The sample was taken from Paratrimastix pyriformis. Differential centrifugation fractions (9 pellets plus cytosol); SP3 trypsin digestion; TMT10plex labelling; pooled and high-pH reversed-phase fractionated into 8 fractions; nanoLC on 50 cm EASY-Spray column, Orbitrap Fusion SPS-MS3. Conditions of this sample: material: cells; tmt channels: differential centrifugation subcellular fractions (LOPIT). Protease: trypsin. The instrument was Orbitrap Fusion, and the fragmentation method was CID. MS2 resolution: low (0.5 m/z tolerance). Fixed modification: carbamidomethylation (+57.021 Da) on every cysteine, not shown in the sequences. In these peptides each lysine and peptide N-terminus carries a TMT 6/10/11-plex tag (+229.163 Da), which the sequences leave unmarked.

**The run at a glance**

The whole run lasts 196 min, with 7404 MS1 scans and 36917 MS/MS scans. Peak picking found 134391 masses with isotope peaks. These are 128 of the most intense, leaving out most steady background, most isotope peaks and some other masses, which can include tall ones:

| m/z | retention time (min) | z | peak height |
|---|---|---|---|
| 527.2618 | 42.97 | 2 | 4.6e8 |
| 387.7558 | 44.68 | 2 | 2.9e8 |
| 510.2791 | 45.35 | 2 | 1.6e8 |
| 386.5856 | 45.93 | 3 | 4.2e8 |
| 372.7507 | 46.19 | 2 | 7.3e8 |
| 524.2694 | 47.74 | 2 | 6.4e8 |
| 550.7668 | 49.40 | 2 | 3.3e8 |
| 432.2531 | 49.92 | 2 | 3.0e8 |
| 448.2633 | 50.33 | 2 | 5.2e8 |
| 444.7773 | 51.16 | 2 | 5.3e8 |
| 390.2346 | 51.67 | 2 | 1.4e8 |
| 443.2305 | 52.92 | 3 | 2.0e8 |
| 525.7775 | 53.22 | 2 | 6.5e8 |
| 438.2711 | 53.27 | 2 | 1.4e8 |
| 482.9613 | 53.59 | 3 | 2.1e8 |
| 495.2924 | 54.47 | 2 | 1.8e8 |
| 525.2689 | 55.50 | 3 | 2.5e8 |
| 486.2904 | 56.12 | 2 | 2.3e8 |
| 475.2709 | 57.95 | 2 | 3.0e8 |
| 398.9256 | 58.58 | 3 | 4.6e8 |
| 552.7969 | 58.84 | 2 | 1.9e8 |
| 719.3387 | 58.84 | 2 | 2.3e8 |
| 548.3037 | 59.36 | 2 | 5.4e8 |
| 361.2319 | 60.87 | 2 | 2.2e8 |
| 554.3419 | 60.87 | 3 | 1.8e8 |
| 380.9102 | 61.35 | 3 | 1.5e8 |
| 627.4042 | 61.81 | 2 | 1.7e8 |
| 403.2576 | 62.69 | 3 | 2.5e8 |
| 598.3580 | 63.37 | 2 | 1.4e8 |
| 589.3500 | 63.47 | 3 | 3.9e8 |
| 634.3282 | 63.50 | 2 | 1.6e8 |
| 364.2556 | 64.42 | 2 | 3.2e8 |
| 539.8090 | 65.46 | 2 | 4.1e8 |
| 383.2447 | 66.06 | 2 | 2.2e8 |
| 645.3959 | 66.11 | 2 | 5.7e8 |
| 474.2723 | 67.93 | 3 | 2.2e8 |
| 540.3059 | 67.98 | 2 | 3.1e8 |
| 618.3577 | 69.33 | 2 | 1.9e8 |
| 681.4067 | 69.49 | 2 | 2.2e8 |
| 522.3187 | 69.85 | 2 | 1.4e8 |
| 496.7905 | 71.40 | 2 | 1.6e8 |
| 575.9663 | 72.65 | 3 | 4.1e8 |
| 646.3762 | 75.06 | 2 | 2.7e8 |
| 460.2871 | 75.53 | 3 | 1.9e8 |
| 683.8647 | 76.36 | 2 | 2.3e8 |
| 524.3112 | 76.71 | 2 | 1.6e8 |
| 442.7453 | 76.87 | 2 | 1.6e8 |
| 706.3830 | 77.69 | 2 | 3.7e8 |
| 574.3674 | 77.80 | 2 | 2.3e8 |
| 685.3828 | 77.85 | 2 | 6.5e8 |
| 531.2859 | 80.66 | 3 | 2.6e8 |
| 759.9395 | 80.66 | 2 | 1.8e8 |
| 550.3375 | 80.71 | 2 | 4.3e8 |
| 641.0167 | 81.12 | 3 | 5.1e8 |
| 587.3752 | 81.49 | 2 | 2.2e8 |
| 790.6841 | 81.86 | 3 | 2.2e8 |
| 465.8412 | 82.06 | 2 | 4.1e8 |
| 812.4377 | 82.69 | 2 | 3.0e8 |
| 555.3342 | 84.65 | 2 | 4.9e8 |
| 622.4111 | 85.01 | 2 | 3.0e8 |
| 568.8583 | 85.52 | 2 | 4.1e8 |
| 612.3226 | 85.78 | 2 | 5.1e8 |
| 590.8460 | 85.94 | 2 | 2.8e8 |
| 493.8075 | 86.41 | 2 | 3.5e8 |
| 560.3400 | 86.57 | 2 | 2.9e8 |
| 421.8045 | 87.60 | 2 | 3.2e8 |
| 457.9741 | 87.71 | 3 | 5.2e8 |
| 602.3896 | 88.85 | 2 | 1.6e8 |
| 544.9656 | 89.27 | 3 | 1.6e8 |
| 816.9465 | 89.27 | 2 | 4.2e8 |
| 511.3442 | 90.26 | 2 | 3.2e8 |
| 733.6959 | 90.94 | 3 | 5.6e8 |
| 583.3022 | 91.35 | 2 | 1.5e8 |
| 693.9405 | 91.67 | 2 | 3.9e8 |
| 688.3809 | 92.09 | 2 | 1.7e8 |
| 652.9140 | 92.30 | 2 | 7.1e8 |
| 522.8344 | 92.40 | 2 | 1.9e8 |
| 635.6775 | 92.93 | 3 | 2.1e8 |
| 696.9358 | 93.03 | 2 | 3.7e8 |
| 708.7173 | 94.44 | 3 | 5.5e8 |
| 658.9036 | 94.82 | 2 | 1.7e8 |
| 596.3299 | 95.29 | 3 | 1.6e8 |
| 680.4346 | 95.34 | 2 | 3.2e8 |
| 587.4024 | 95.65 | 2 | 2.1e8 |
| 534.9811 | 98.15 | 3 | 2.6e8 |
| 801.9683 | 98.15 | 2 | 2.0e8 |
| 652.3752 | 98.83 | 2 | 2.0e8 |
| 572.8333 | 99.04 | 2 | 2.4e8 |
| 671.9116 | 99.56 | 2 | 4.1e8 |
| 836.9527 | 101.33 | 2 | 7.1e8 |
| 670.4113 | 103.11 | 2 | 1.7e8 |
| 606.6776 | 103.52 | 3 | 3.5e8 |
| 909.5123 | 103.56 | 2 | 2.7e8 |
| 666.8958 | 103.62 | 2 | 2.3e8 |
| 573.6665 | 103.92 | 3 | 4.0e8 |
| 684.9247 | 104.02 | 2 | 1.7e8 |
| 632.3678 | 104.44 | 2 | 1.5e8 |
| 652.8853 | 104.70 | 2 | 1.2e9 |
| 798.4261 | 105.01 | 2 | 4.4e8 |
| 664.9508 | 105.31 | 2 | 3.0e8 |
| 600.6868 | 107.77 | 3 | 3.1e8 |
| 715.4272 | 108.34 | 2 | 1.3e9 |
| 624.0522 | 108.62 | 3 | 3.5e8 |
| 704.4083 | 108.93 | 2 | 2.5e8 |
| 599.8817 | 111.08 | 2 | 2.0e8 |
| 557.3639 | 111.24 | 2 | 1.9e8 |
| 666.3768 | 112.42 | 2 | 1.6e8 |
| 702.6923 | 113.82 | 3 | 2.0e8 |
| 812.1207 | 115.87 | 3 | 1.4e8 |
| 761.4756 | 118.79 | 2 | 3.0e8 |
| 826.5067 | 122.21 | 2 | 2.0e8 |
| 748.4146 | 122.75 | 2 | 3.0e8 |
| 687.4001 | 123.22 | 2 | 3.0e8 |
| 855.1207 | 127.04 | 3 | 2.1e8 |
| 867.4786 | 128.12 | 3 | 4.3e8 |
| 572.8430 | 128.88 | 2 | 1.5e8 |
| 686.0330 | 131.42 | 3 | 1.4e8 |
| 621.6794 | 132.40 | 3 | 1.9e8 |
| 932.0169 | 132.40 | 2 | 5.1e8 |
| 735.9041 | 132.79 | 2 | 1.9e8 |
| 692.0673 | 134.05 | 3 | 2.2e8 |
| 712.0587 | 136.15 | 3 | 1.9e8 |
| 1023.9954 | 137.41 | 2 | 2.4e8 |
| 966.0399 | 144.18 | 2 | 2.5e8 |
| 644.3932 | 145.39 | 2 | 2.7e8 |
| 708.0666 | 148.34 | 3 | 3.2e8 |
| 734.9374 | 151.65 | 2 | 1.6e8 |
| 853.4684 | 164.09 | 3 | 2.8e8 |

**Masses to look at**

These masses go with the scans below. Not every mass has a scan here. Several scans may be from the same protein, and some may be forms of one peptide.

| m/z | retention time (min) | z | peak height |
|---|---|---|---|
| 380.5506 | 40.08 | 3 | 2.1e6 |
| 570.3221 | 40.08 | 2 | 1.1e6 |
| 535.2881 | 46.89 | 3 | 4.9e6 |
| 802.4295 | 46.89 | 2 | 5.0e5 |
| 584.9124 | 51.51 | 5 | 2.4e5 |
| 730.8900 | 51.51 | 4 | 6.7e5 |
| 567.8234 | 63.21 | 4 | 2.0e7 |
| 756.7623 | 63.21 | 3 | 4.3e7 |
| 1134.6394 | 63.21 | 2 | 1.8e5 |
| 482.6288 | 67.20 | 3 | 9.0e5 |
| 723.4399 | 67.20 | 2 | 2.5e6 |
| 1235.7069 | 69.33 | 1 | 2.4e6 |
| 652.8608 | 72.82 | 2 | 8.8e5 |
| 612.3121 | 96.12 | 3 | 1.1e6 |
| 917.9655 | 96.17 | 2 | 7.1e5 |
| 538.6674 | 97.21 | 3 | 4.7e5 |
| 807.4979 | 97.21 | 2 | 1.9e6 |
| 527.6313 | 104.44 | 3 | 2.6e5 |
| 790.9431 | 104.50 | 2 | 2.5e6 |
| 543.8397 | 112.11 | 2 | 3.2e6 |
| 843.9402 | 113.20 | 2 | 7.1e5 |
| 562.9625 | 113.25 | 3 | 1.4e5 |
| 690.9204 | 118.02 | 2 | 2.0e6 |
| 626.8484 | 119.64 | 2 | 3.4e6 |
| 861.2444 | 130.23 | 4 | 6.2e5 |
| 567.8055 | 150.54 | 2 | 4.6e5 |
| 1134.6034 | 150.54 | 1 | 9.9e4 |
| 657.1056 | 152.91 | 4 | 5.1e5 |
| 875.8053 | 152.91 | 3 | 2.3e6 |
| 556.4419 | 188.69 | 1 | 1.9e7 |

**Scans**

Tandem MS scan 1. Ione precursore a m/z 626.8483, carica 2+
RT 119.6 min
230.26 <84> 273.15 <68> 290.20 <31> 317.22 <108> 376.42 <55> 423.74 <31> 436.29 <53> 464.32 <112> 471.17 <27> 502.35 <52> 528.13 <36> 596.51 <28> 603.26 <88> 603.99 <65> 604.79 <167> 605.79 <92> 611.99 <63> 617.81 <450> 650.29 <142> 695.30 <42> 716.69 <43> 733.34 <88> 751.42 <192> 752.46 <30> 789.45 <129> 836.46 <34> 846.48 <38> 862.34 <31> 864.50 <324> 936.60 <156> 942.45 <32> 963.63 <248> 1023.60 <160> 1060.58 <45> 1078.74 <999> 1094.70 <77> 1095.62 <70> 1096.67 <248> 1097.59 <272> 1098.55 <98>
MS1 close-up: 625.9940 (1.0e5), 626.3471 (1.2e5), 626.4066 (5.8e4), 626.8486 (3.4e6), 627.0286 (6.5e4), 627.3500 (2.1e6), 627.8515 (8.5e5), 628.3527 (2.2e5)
Candidates:
* SFWTLVDR	firm, 99%
Fragment ions: 290.20: y2, 502.35: y4, 603.26: y5, 789.45: y6, 936.60: y7, 317.22: b1, 464.32: b2, 650.29: b3, 751.42: b4, 864.50: b5, 963.63: b6, 1078.74: b7, 273.15: y2-NH3, 733.34: b4-H2O, 846.48: b5-H2O, 1060.58: b7-H2O, 436.29: a2, 836.46: a5, 617.81: prec-H2O^2, 752.46: b4 13C

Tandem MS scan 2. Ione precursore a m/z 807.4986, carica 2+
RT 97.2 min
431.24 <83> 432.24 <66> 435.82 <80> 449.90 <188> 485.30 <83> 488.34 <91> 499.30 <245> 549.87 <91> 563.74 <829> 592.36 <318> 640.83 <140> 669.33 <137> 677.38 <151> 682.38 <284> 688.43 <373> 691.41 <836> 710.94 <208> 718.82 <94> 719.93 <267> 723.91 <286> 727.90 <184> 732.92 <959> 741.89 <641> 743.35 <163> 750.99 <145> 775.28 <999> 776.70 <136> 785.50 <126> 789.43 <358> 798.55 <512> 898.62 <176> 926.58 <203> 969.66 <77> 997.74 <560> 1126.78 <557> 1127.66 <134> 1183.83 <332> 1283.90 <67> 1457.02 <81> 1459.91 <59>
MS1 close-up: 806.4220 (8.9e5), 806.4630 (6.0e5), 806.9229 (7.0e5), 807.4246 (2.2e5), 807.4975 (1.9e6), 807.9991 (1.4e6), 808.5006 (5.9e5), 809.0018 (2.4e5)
Candidates:
* TKPLVEGPTTL	firm, 99%
Fragment ions: 431.24: y4, 488.34: y5, 926.58: y9, 1283.90: y10, 688.43: b2, 785.50: b3, 898.62: b4, 997.74: b5, 499.30: b5^2, 1126.78: b6, 1183.83: b7, 592.36: b7^2, 691.41: b9^2, 969.66: a5, 798.55: prec-H2O^2, 1127.66: b6 13C

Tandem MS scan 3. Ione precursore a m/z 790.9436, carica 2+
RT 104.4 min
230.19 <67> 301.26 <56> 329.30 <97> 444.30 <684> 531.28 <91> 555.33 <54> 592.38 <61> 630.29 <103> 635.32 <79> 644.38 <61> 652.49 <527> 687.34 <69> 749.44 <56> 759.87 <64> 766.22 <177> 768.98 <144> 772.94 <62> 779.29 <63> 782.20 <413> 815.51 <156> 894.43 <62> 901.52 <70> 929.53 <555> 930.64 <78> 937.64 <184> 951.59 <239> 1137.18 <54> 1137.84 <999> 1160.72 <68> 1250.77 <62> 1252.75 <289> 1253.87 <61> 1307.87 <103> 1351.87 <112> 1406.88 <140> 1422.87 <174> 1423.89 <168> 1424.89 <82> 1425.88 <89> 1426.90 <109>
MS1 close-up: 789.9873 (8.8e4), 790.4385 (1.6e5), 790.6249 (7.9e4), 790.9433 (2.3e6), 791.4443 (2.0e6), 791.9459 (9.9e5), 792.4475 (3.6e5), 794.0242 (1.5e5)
Candidates:
* TLSIGTAGTEFVR	firm, 99%
Fragment ions: 937.64: y9, 1137.84: y11, 1250.77: y12, 444.30: b2, 531.28: b3, 644.38: b4, 1160.72: b10, 1307.87: b11, 1406.88: b12, 782.20: prec-H2O^2

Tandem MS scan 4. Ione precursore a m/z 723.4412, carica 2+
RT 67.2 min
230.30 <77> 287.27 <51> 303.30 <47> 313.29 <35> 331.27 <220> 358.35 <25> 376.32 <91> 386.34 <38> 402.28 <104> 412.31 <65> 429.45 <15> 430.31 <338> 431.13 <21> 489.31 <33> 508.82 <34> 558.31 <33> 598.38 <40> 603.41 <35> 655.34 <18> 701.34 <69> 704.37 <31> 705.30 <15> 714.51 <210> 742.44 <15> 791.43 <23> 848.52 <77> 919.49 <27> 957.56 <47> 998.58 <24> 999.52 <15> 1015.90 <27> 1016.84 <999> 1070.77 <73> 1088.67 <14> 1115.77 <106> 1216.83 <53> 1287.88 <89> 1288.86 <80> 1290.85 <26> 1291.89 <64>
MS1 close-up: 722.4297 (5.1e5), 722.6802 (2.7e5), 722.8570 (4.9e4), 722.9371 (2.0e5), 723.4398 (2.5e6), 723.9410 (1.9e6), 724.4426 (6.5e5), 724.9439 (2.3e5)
Candidates:
* TVPAGSTNIK	firm, 99%
Fragment ions: 376.32: y1, 489.31: y2, 603.41: y3, 704.37: y4, 791.43: y5, 848.52: y6, 919.49: y7, 1016.84: y8, 508.82: y8^2, 1115.77: y9, 558.31: y9^2, 331.27: b1, 430.31: b2, 598.38: b4, 655.34: b5, 742.44: b6, 957.56: b8, 1070.77: b9, 358.35: y1-H2O, 998.58: y8-H2O, 412.31: b2-H2O, 303.30: a1, 402.28: a2, 431.13: b2 13C, 705.30: y4 13C

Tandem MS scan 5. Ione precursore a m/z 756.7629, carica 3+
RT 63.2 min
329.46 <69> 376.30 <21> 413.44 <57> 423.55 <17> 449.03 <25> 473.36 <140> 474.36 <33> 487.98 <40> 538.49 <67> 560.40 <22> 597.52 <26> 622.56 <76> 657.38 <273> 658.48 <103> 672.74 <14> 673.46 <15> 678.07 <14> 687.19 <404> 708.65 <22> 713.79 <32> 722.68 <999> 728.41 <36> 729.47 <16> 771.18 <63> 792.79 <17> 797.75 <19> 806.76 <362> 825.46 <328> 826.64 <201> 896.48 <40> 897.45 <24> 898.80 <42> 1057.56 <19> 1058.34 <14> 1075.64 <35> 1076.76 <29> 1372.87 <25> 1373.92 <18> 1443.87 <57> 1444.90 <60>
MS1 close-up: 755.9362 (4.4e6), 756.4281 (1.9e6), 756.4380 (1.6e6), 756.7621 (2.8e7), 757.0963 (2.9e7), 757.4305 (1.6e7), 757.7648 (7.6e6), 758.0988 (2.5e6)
Candidates:
* KEEETPAEAPAPSPK	firm, 99%
Fragment ions: 376.30: y1, 473.36: y2, 560.40: y3, 657.38: y4, 329.46: y4^2, 728.41: y5, 825.46: y6, 413.44: y6^2, 896.48: y7, 449.03: y7^2, 597.52: y10^2, 487.98: b4^2, 1075.64: b5, 538.49: b5^2, 622.56: b7^2, 1372.87: b8, 687.19: b8^2, 1443.87: b9, 722.68: b9^2, 771.18: b10^2, 806.76: b11^2, 474.36: y2 13C, 658.48: y4 13C, 729.47: y5 13C, 826.64: y6 13C, 897.45: y7 13C, 1076.76: b5 13C, 1373.92: b8 13C, 1444.90: b9 13C

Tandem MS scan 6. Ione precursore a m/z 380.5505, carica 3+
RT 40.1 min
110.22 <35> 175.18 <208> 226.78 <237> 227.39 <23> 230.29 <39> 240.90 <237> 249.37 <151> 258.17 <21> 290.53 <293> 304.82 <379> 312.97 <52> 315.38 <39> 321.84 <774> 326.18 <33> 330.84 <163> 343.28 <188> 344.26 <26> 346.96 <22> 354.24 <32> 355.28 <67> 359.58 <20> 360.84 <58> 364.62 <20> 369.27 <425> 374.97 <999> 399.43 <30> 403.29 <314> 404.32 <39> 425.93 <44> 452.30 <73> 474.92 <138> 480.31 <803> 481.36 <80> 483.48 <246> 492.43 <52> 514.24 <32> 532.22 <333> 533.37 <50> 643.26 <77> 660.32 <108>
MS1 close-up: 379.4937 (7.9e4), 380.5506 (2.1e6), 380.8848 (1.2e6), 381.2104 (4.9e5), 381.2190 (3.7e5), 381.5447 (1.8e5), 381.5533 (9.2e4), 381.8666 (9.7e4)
Candidates:
* LHQEIDR	firm, 99%
Fragment ions: 175.18: y1, 403.29: y3, 532.22: y4, 660.32: y5, 330.84: y5^2, 399.43: y6^2, 343.28: b1, 480.31: b2, 240.90: b2^2, 304.82: b3^2, 369.27: b4^2, 425.93: b5^2, 483.48: b6^2, 514.24: y4-H2O, 321.84: y5-H2O^2, 452.30: a2, 110.22: imm. H, 404.32: y3 13C, 481.36: b2 13C, 533.37: y4 13C

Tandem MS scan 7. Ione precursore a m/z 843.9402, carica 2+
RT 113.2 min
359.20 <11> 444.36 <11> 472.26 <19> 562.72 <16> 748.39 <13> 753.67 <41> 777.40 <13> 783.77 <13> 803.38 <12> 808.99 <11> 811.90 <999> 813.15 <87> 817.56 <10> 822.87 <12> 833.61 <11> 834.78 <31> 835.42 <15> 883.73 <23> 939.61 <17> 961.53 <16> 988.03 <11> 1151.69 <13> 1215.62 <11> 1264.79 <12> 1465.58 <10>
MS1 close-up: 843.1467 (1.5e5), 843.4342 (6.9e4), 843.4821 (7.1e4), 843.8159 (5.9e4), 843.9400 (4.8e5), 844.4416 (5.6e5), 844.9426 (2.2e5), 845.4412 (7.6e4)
Candidates:
* EIM[+15.9949]EVNYFGALR	good, 90%
Fragment ions: 748.39: b4, 961.53: b6, 444.36: a2, 834.78: prec-H2O^2

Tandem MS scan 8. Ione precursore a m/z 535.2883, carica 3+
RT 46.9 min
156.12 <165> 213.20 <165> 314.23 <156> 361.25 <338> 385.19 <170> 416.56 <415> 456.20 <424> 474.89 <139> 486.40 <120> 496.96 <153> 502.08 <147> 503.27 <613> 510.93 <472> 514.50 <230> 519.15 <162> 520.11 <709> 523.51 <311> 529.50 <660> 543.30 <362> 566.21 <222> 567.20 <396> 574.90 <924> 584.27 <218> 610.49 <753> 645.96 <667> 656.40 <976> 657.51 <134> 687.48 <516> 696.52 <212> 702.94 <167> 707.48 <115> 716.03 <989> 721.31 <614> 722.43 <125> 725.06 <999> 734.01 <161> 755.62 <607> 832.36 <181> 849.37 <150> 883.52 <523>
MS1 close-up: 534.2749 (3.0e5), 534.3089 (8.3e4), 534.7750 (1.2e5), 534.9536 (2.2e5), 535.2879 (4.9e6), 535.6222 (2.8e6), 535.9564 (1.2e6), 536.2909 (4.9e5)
Candidates:
* NAAGLVQHQAATGH	firm, 99%
Fragment ions: 156.12: y1, 213.20: y2, 314.23: y3, 385.19: y4, 456.20: y5, 584.27: y6, 721.31: y7, 361.25: y7^2, 849.37: y8, 474.89: y9^2, 486.40: b3, 543.30: b4, 656.40: b5, 883.52: b7, 510.93: b8^2, 574.90: b9^2, 610.49: b10^2, 645.96: b11^2, 696.52: b12^2, 725.06: b13^2, 832.36: y8-NH3, 687.48: b12-H2O^2, 716.03: b13-H2O^2, 529.50: prec-H2O^3, 657.51: b5 13C, 722.43: y7 13C

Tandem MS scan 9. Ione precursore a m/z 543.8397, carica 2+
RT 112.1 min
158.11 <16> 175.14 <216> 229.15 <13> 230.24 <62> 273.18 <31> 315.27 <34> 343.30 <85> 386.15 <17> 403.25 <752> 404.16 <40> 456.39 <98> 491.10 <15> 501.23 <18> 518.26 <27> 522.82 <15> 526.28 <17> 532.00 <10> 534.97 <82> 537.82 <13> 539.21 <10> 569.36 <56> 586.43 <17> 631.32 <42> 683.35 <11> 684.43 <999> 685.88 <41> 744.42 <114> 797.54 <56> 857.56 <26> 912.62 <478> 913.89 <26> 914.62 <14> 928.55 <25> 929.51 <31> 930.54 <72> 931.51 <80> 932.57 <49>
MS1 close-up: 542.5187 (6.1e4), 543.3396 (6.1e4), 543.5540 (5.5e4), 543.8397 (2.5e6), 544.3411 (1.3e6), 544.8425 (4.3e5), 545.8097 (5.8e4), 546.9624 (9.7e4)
Candidates:
* LLLDIDR	good, 90%
* ILLDLDR	speculative, 5%
I/L variants: identical fragment masses.
Fragment ions (top candidate): 175.14: y1, 403.25: y3, 518.26: y4, 631.32: y5, 744.42: y6, 343.30: b1, 456.39: b2, 569.36: b3, 684.43: b4, 797.54: b5, 912.62: b6, 273.18: y2-NH3, 315.27: a1, 534.97: prec-H2O^2, 404.16: y3 13C

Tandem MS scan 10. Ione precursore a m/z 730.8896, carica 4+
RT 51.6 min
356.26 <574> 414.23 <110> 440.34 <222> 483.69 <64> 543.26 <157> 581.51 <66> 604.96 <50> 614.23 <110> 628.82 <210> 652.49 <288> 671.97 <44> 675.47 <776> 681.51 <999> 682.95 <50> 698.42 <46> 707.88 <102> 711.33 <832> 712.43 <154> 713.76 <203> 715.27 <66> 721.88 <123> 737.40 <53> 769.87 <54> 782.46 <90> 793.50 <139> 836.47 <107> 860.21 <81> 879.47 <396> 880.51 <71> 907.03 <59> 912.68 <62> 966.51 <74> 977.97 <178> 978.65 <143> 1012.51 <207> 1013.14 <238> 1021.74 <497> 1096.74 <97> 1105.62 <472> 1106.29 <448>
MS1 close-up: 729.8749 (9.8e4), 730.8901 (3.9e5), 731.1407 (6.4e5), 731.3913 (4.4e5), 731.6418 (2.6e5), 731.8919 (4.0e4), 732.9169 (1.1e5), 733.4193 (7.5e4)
Candidates:
* NAAGLVQHQAATGHGVAAASPAPAEAPAR	good, 90%
Fragment ions: 414.23: y4, 614.23: y6, 711.33: y7, 356.26: y7^2, 782.46: y8, 879.47: y9, 440.34: y9^2, 966.51: y10, 483.69: y10^2, 907.03: b17^2, 977.97: b19^2, 652.49: b19^3, 1021.74: b20^2, 681.51: b20^3, 713.76: b21^3, 1105.62: b22^2, 1012.51: b20-H2O^2, 1096.74: b22-H2O^2, 543.26: y5 or b4, 836.47: b25^3 or y27^3, 860.21: b26^3 or y28^3, 712.43: y7 13C, 880.51: y9 13C

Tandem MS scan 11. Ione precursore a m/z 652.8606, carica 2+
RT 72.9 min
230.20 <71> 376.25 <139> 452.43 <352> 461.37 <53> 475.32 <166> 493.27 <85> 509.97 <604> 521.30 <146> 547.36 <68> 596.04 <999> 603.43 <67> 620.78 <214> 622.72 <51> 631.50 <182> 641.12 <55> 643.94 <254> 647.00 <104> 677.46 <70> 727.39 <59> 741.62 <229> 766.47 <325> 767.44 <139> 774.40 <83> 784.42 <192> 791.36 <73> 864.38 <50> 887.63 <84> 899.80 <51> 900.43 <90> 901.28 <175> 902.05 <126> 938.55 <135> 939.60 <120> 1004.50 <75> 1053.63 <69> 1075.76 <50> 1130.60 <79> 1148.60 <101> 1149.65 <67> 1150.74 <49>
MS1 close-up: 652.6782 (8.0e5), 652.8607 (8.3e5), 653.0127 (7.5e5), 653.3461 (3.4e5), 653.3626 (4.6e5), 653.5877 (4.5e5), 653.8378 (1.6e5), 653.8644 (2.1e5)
Candidates:
* AGYPGVLNER	fair, 75%
Fragment ions: 784.42: y7, 1004.50: y9, 521.30: b3, 774.40: b6, 887.63: b7, 1130.60: b9, 493.27: a3, 643.94: prec-H2O^2

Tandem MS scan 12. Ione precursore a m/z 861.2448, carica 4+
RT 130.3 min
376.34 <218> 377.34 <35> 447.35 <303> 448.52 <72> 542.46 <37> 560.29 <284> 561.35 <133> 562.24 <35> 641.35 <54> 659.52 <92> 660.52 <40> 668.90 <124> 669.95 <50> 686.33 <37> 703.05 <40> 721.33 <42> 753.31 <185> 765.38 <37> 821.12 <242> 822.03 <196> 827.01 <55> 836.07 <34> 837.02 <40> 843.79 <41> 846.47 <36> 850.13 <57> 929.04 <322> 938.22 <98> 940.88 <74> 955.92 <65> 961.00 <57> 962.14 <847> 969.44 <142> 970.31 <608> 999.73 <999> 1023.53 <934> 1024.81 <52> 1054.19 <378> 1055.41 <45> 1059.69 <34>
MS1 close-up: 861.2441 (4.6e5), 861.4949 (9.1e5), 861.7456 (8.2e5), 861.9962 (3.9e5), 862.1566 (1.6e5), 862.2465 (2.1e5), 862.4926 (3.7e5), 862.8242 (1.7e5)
Candidates:
* SHPVDLRPPLVSIPSIPAPASGSDYVLAK	good, 90%
Fragment ions: 376.34: y1, 447.35: y2, 560.29: y3, 659.52: y4, 668.90: y11^2, 765.38: b5, 821.12: b13^2, 969.44: b16^2, 542.46: y3-H2O, 377.34: y1 13C, 448.52: y2 13C, 561.35: y3 13C, 660.52: y4 13C

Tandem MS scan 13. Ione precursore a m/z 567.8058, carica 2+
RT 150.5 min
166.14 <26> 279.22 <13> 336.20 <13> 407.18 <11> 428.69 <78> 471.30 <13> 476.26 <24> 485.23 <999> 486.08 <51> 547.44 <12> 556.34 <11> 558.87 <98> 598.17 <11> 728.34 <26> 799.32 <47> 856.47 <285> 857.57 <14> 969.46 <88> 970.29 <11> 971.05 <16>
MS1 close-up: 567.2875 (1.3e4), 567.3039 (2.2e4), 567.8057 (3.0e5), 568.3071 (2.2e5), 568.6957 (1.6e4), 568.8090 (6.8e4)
Candidates:
* FTSYAGLF	firm, 99%
Fragment ions: 166.14: y1, 279.22: y2, 336.20: y3, 728.34: b4, 799.32: b5, 856.47: b6, 969.46: b7, 558.87: prec-H2O^2, 857.57: b6 13C, 970.29: b7 13C

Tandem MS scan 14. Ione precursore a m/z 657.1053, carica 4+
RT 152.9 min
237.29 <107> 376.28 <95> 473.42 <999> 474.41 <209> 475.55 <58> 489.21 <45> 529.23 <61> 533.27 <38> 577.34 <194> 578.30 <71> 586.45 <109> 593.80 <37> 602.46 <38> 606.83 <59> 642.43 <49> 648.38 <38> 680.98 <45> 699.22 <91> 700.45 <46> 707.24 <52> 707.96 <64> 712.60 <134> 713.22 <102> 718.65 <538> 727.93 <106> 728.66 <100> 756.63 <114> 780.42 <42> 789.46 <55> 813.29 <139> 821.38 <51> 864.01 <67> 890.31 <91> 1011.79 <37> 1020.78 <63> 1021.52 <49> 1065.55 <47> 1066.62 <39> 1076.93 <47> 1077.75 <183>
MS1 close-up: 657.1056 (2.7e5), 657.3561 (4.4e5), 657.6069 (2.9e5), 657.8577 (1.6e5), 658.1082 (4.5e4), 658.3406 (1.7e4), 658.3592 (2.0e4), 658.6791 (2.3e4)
Candidates:
* SFLPFEDFNQGLTAENLPK	good, 90%
Fragment ions: 376.28: y1, 473.42: y2, 237.29: y2^2, 586.45: y3, 577.34: b3, 821.38: b5, 1065.55: b7, 727.93: b10^2, 756.63: b11^2, 813.29: b12^2, 1020.78: b16^2, 890.31: b14-H2O^2, 718.65: b10-H2O^2 or b17^3, 474.41: y2 13C, 578.30: b3 13C, 1066.62: b7 13C

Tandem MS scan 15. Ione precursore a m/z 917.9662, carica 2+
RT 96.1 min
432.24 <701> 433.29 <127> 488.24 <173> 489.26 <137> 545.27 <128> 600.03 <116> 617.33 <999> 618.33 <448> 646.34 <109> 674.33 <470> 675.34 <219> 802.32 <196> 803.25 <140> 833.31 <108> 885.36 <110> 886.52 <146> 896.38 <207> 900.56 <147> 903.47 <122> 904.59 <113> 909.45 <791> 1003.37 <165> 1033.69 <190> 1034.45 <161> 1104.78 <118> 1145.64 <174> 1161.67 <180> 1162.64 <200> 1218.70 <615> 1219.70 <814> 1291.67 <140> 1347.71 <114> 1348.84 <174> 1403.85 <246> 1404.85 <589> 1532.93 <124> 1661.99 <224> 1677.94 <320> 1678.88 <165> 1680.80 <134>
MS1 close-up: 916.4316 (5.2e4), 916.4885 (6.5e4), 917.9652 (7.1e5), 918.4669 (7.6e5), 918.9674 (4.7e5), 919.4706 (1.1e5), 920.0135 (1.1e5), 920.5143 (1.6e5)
Candidates:
* SDLEQTVTDEAIER	firm, 99%
Fragment ions: 488.24: y4, 617.33: y5, 833.31: y7, 1033.69: y9, 1161.67: y10, 1403.85: y12, 432.24: b2, 545.27: b3, 674.33: b4, 802.32: b5, 903.47: b6, 1218.70: b9, 1347.71: b10, 885.36: b6-H2O, 886.52: b6-NH3, 646.34: a4, 909.45: prec-H2O^2, 433.29: b2 13C, 618.33: y5 13C, 675.34: b4 13C

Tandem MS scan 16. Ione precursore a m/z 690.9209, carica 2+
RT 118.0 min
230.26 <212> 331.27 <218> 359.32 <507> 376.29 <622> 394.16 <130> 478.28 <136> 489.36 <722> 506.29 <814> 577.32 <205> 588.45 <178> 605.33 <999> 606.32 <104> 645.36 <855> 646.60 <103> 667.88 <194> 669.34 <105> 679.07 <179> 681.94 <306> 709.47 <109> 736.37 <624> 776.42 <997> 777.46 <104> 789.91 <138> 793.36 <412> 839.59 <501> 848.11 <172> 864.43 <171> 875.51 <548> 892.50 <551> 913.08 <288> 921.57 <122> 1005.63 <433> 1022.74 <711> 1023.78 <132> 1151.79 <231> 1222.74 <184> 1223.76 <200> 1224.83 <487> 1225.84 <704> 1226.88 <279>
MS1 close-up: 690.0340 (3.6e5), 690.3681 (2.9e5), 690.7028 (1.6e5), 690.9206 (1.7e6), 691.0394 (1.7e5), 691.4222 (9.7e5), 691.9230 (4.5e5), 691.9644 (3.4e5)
Candidates:
* EFVMGVLK	firm, 99%
Fragment ions: 376.29: y1, 489.36: y2, 588.45: y3, 645.36: y4, 776.42: y5, 875.51: y6, 1022.74: y7, 359.32: b1, 506.29: b2, 605.33: b3, 736.37: b4, 793.36: b5, 892.50: b6, 1005.63: b7, 331.27: a1, 478.28: a2, 577.32: a3, 864.43: a6, 681.94: prec-H2O^2, 606.32: b3 13C, 777.46: y5 13C, 1023.78: y7 13C

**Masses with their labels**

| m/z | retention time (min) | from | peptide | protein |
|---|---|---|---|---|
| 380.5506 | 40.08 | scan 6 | LHQEIDR | YjjI family glycine radical enzyme (A0ABQ8UL40) |
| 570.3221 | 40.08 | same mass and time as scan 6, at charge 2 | LHQEIDR | YjjI family glycine radical enzyme (A0ABQ8UL40) |
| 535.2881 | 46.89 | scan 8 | NAAGLVQHQAATGH | C2H2-type domain-containing protein (A0ABQ8UMF1) |
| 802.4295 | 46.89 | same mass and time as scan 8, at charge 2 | NAAGLVQHQAATGH | C2H2-type domain-containing protein (A0ABQ8UMF1) |
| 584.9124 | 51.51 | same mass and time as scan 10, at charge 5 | NAAGLVQHQAATGHGVAAASPAPAEAPAR | C2H2-type domain-containing protein (A0ABQ8UMF1) |
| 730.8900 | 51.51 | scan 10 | NAAGLVQHQAATGHGVAAASPAPAEAPAR | C2H2-type domain-containing protein (A0ABQ8UMF1) |
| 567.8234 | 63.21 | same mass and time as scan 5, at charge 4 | KEEETPAEAPAPSPK | C2H2-type domain-containing protein (A0ABQ8UMF1) |
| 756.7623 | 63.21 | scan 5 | KEEETPAEAPAPSPK | C2H2-type domain-containing protein (A0ABQ8UMF1) |
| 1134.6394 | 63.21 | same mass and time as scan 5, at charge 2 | KEEETPAEAPAPSPK | C2H2-type domain-containing protein (A0ABQ8UMF1) |
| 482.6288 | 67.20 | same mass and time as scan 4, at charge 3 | TVPAGSTNIK | Ras-related protein Rab-1A (A0ABQ8U363) |
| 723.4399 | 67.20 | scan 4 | TVPAGSTNIK | Ras-related protein Rab-1A (A0ABQ8U363) |
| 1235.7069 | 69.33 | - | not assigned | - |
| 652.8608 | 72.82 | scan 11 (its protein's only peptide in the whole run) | AGYPGVLNER (uncertain) | AmmeMemoRadiSam system protein A (A0ABQ8UG85), if the peptide is right (rests on one peptide) |
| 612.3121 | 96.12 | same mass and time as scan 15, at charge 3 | SDLEQTVTDEAIER | Ras-related protein Rab-1A (A0ABQ8U363) |
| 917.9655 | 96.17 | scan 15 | SDLEQTVTDEAIER | Ras-related protein Rab-1A (A0ABQ8U363) |
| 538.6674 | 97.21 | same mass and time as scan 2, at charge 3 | TKPLVEGPTTL | C2H2-type domain-containing protein (A0ABQ8UMF1) |
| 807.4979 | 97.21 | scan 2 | TKPLVEGPTTL | C2H2-type domain-containing protein (A0ABQ8UMF1) |
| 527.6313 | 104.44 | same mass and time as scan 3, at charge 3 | TLSIGTAGTEFVR | YjjI family glycine radical enzyme (A0ABQ8UL40) |
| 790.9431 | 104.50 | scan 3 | TLSIGTAGTEFVR | YjjI family glycine radical enzyme (A0ABQ8UL40) |
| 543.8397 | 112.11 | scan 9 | LLLDIDR | YjjI family glycine radical enzyme (A0ABQ8UL40) |
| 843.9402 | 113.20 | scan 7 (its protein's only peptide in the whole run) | EIM[+15.9949]EVNYFGALR | Short chain dehydrogenase (A0ABQ8UN79) (rests on one peptide) |
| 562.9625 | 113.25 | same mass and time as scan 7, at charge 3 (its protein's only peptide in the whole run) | EIM[+15.9949]EVNYFGALR | Short chain dehydrogenase (A0ABQ8UN79) (rests on one peptide) |
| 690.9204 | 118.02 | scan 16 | EFVMGVLK | YjjI family glycine radical enzyme (A0ABQ8UL40) |
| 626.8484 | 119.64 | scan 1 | SFWTLVDR | YjjI family glycine radical enzyme (A0ABQ8UL40) |
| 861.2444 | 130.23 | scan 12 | SHPVDLRPPLVSIPSIPAPASGSDYVLAK | Ras-related protein Rab-1A (A0ABQ8U363) |
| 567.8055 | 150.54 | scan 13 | FTSYAGLF | YjjI family glycine radical enzyme (A0ABQ8UL40) |
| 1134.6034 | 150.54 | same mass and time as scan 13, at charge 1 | FTSYAGLF | YjjI family glycine radical enzyme (A0ABQ8UL40) |
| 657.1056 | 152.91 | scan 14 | SFLPFEDFNQGLTAENLPK | YjjI family glycine radical enzyme (A0ABQ8UL40) |
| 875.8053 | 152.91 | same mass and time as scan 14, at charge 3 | SFLPFEDFNQGLTAENLPK | YjjI family glycine radical enzyme (A0ABQ8UL40) |
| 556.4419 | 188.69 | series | probably an ethoxylated polymer, one of a series 44.026 Da apart in neutral mass | - |

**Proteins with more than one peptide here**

- Scans 1, 3, 6, 9, 13, 14 and 16: 7 peptides of YjjI family glycine radical enzyme (PAPYR_3993, A0ABQ8UL40). These scans cover residues 9-27, 30-37, 162-169, 190-196, 358-365, 405-411 and 502-514 of its 560 residues.
- Scans 2, 5, 8 and 10: 4 peptides of C2H2-type domain-containing protein (PAPYR_4384, A0ABQ8UMF1). These scans cover residues 34-44, 176-204 and 225-239 of its 297 residues.
- Scans 4, 12 and 15: 3 peptides of Ras-related protein Rab-1A (PAPYR_11699, A0ABQ8U363). These scans cover residues 37-65, 104-113 and 185-198 of its 239 residues.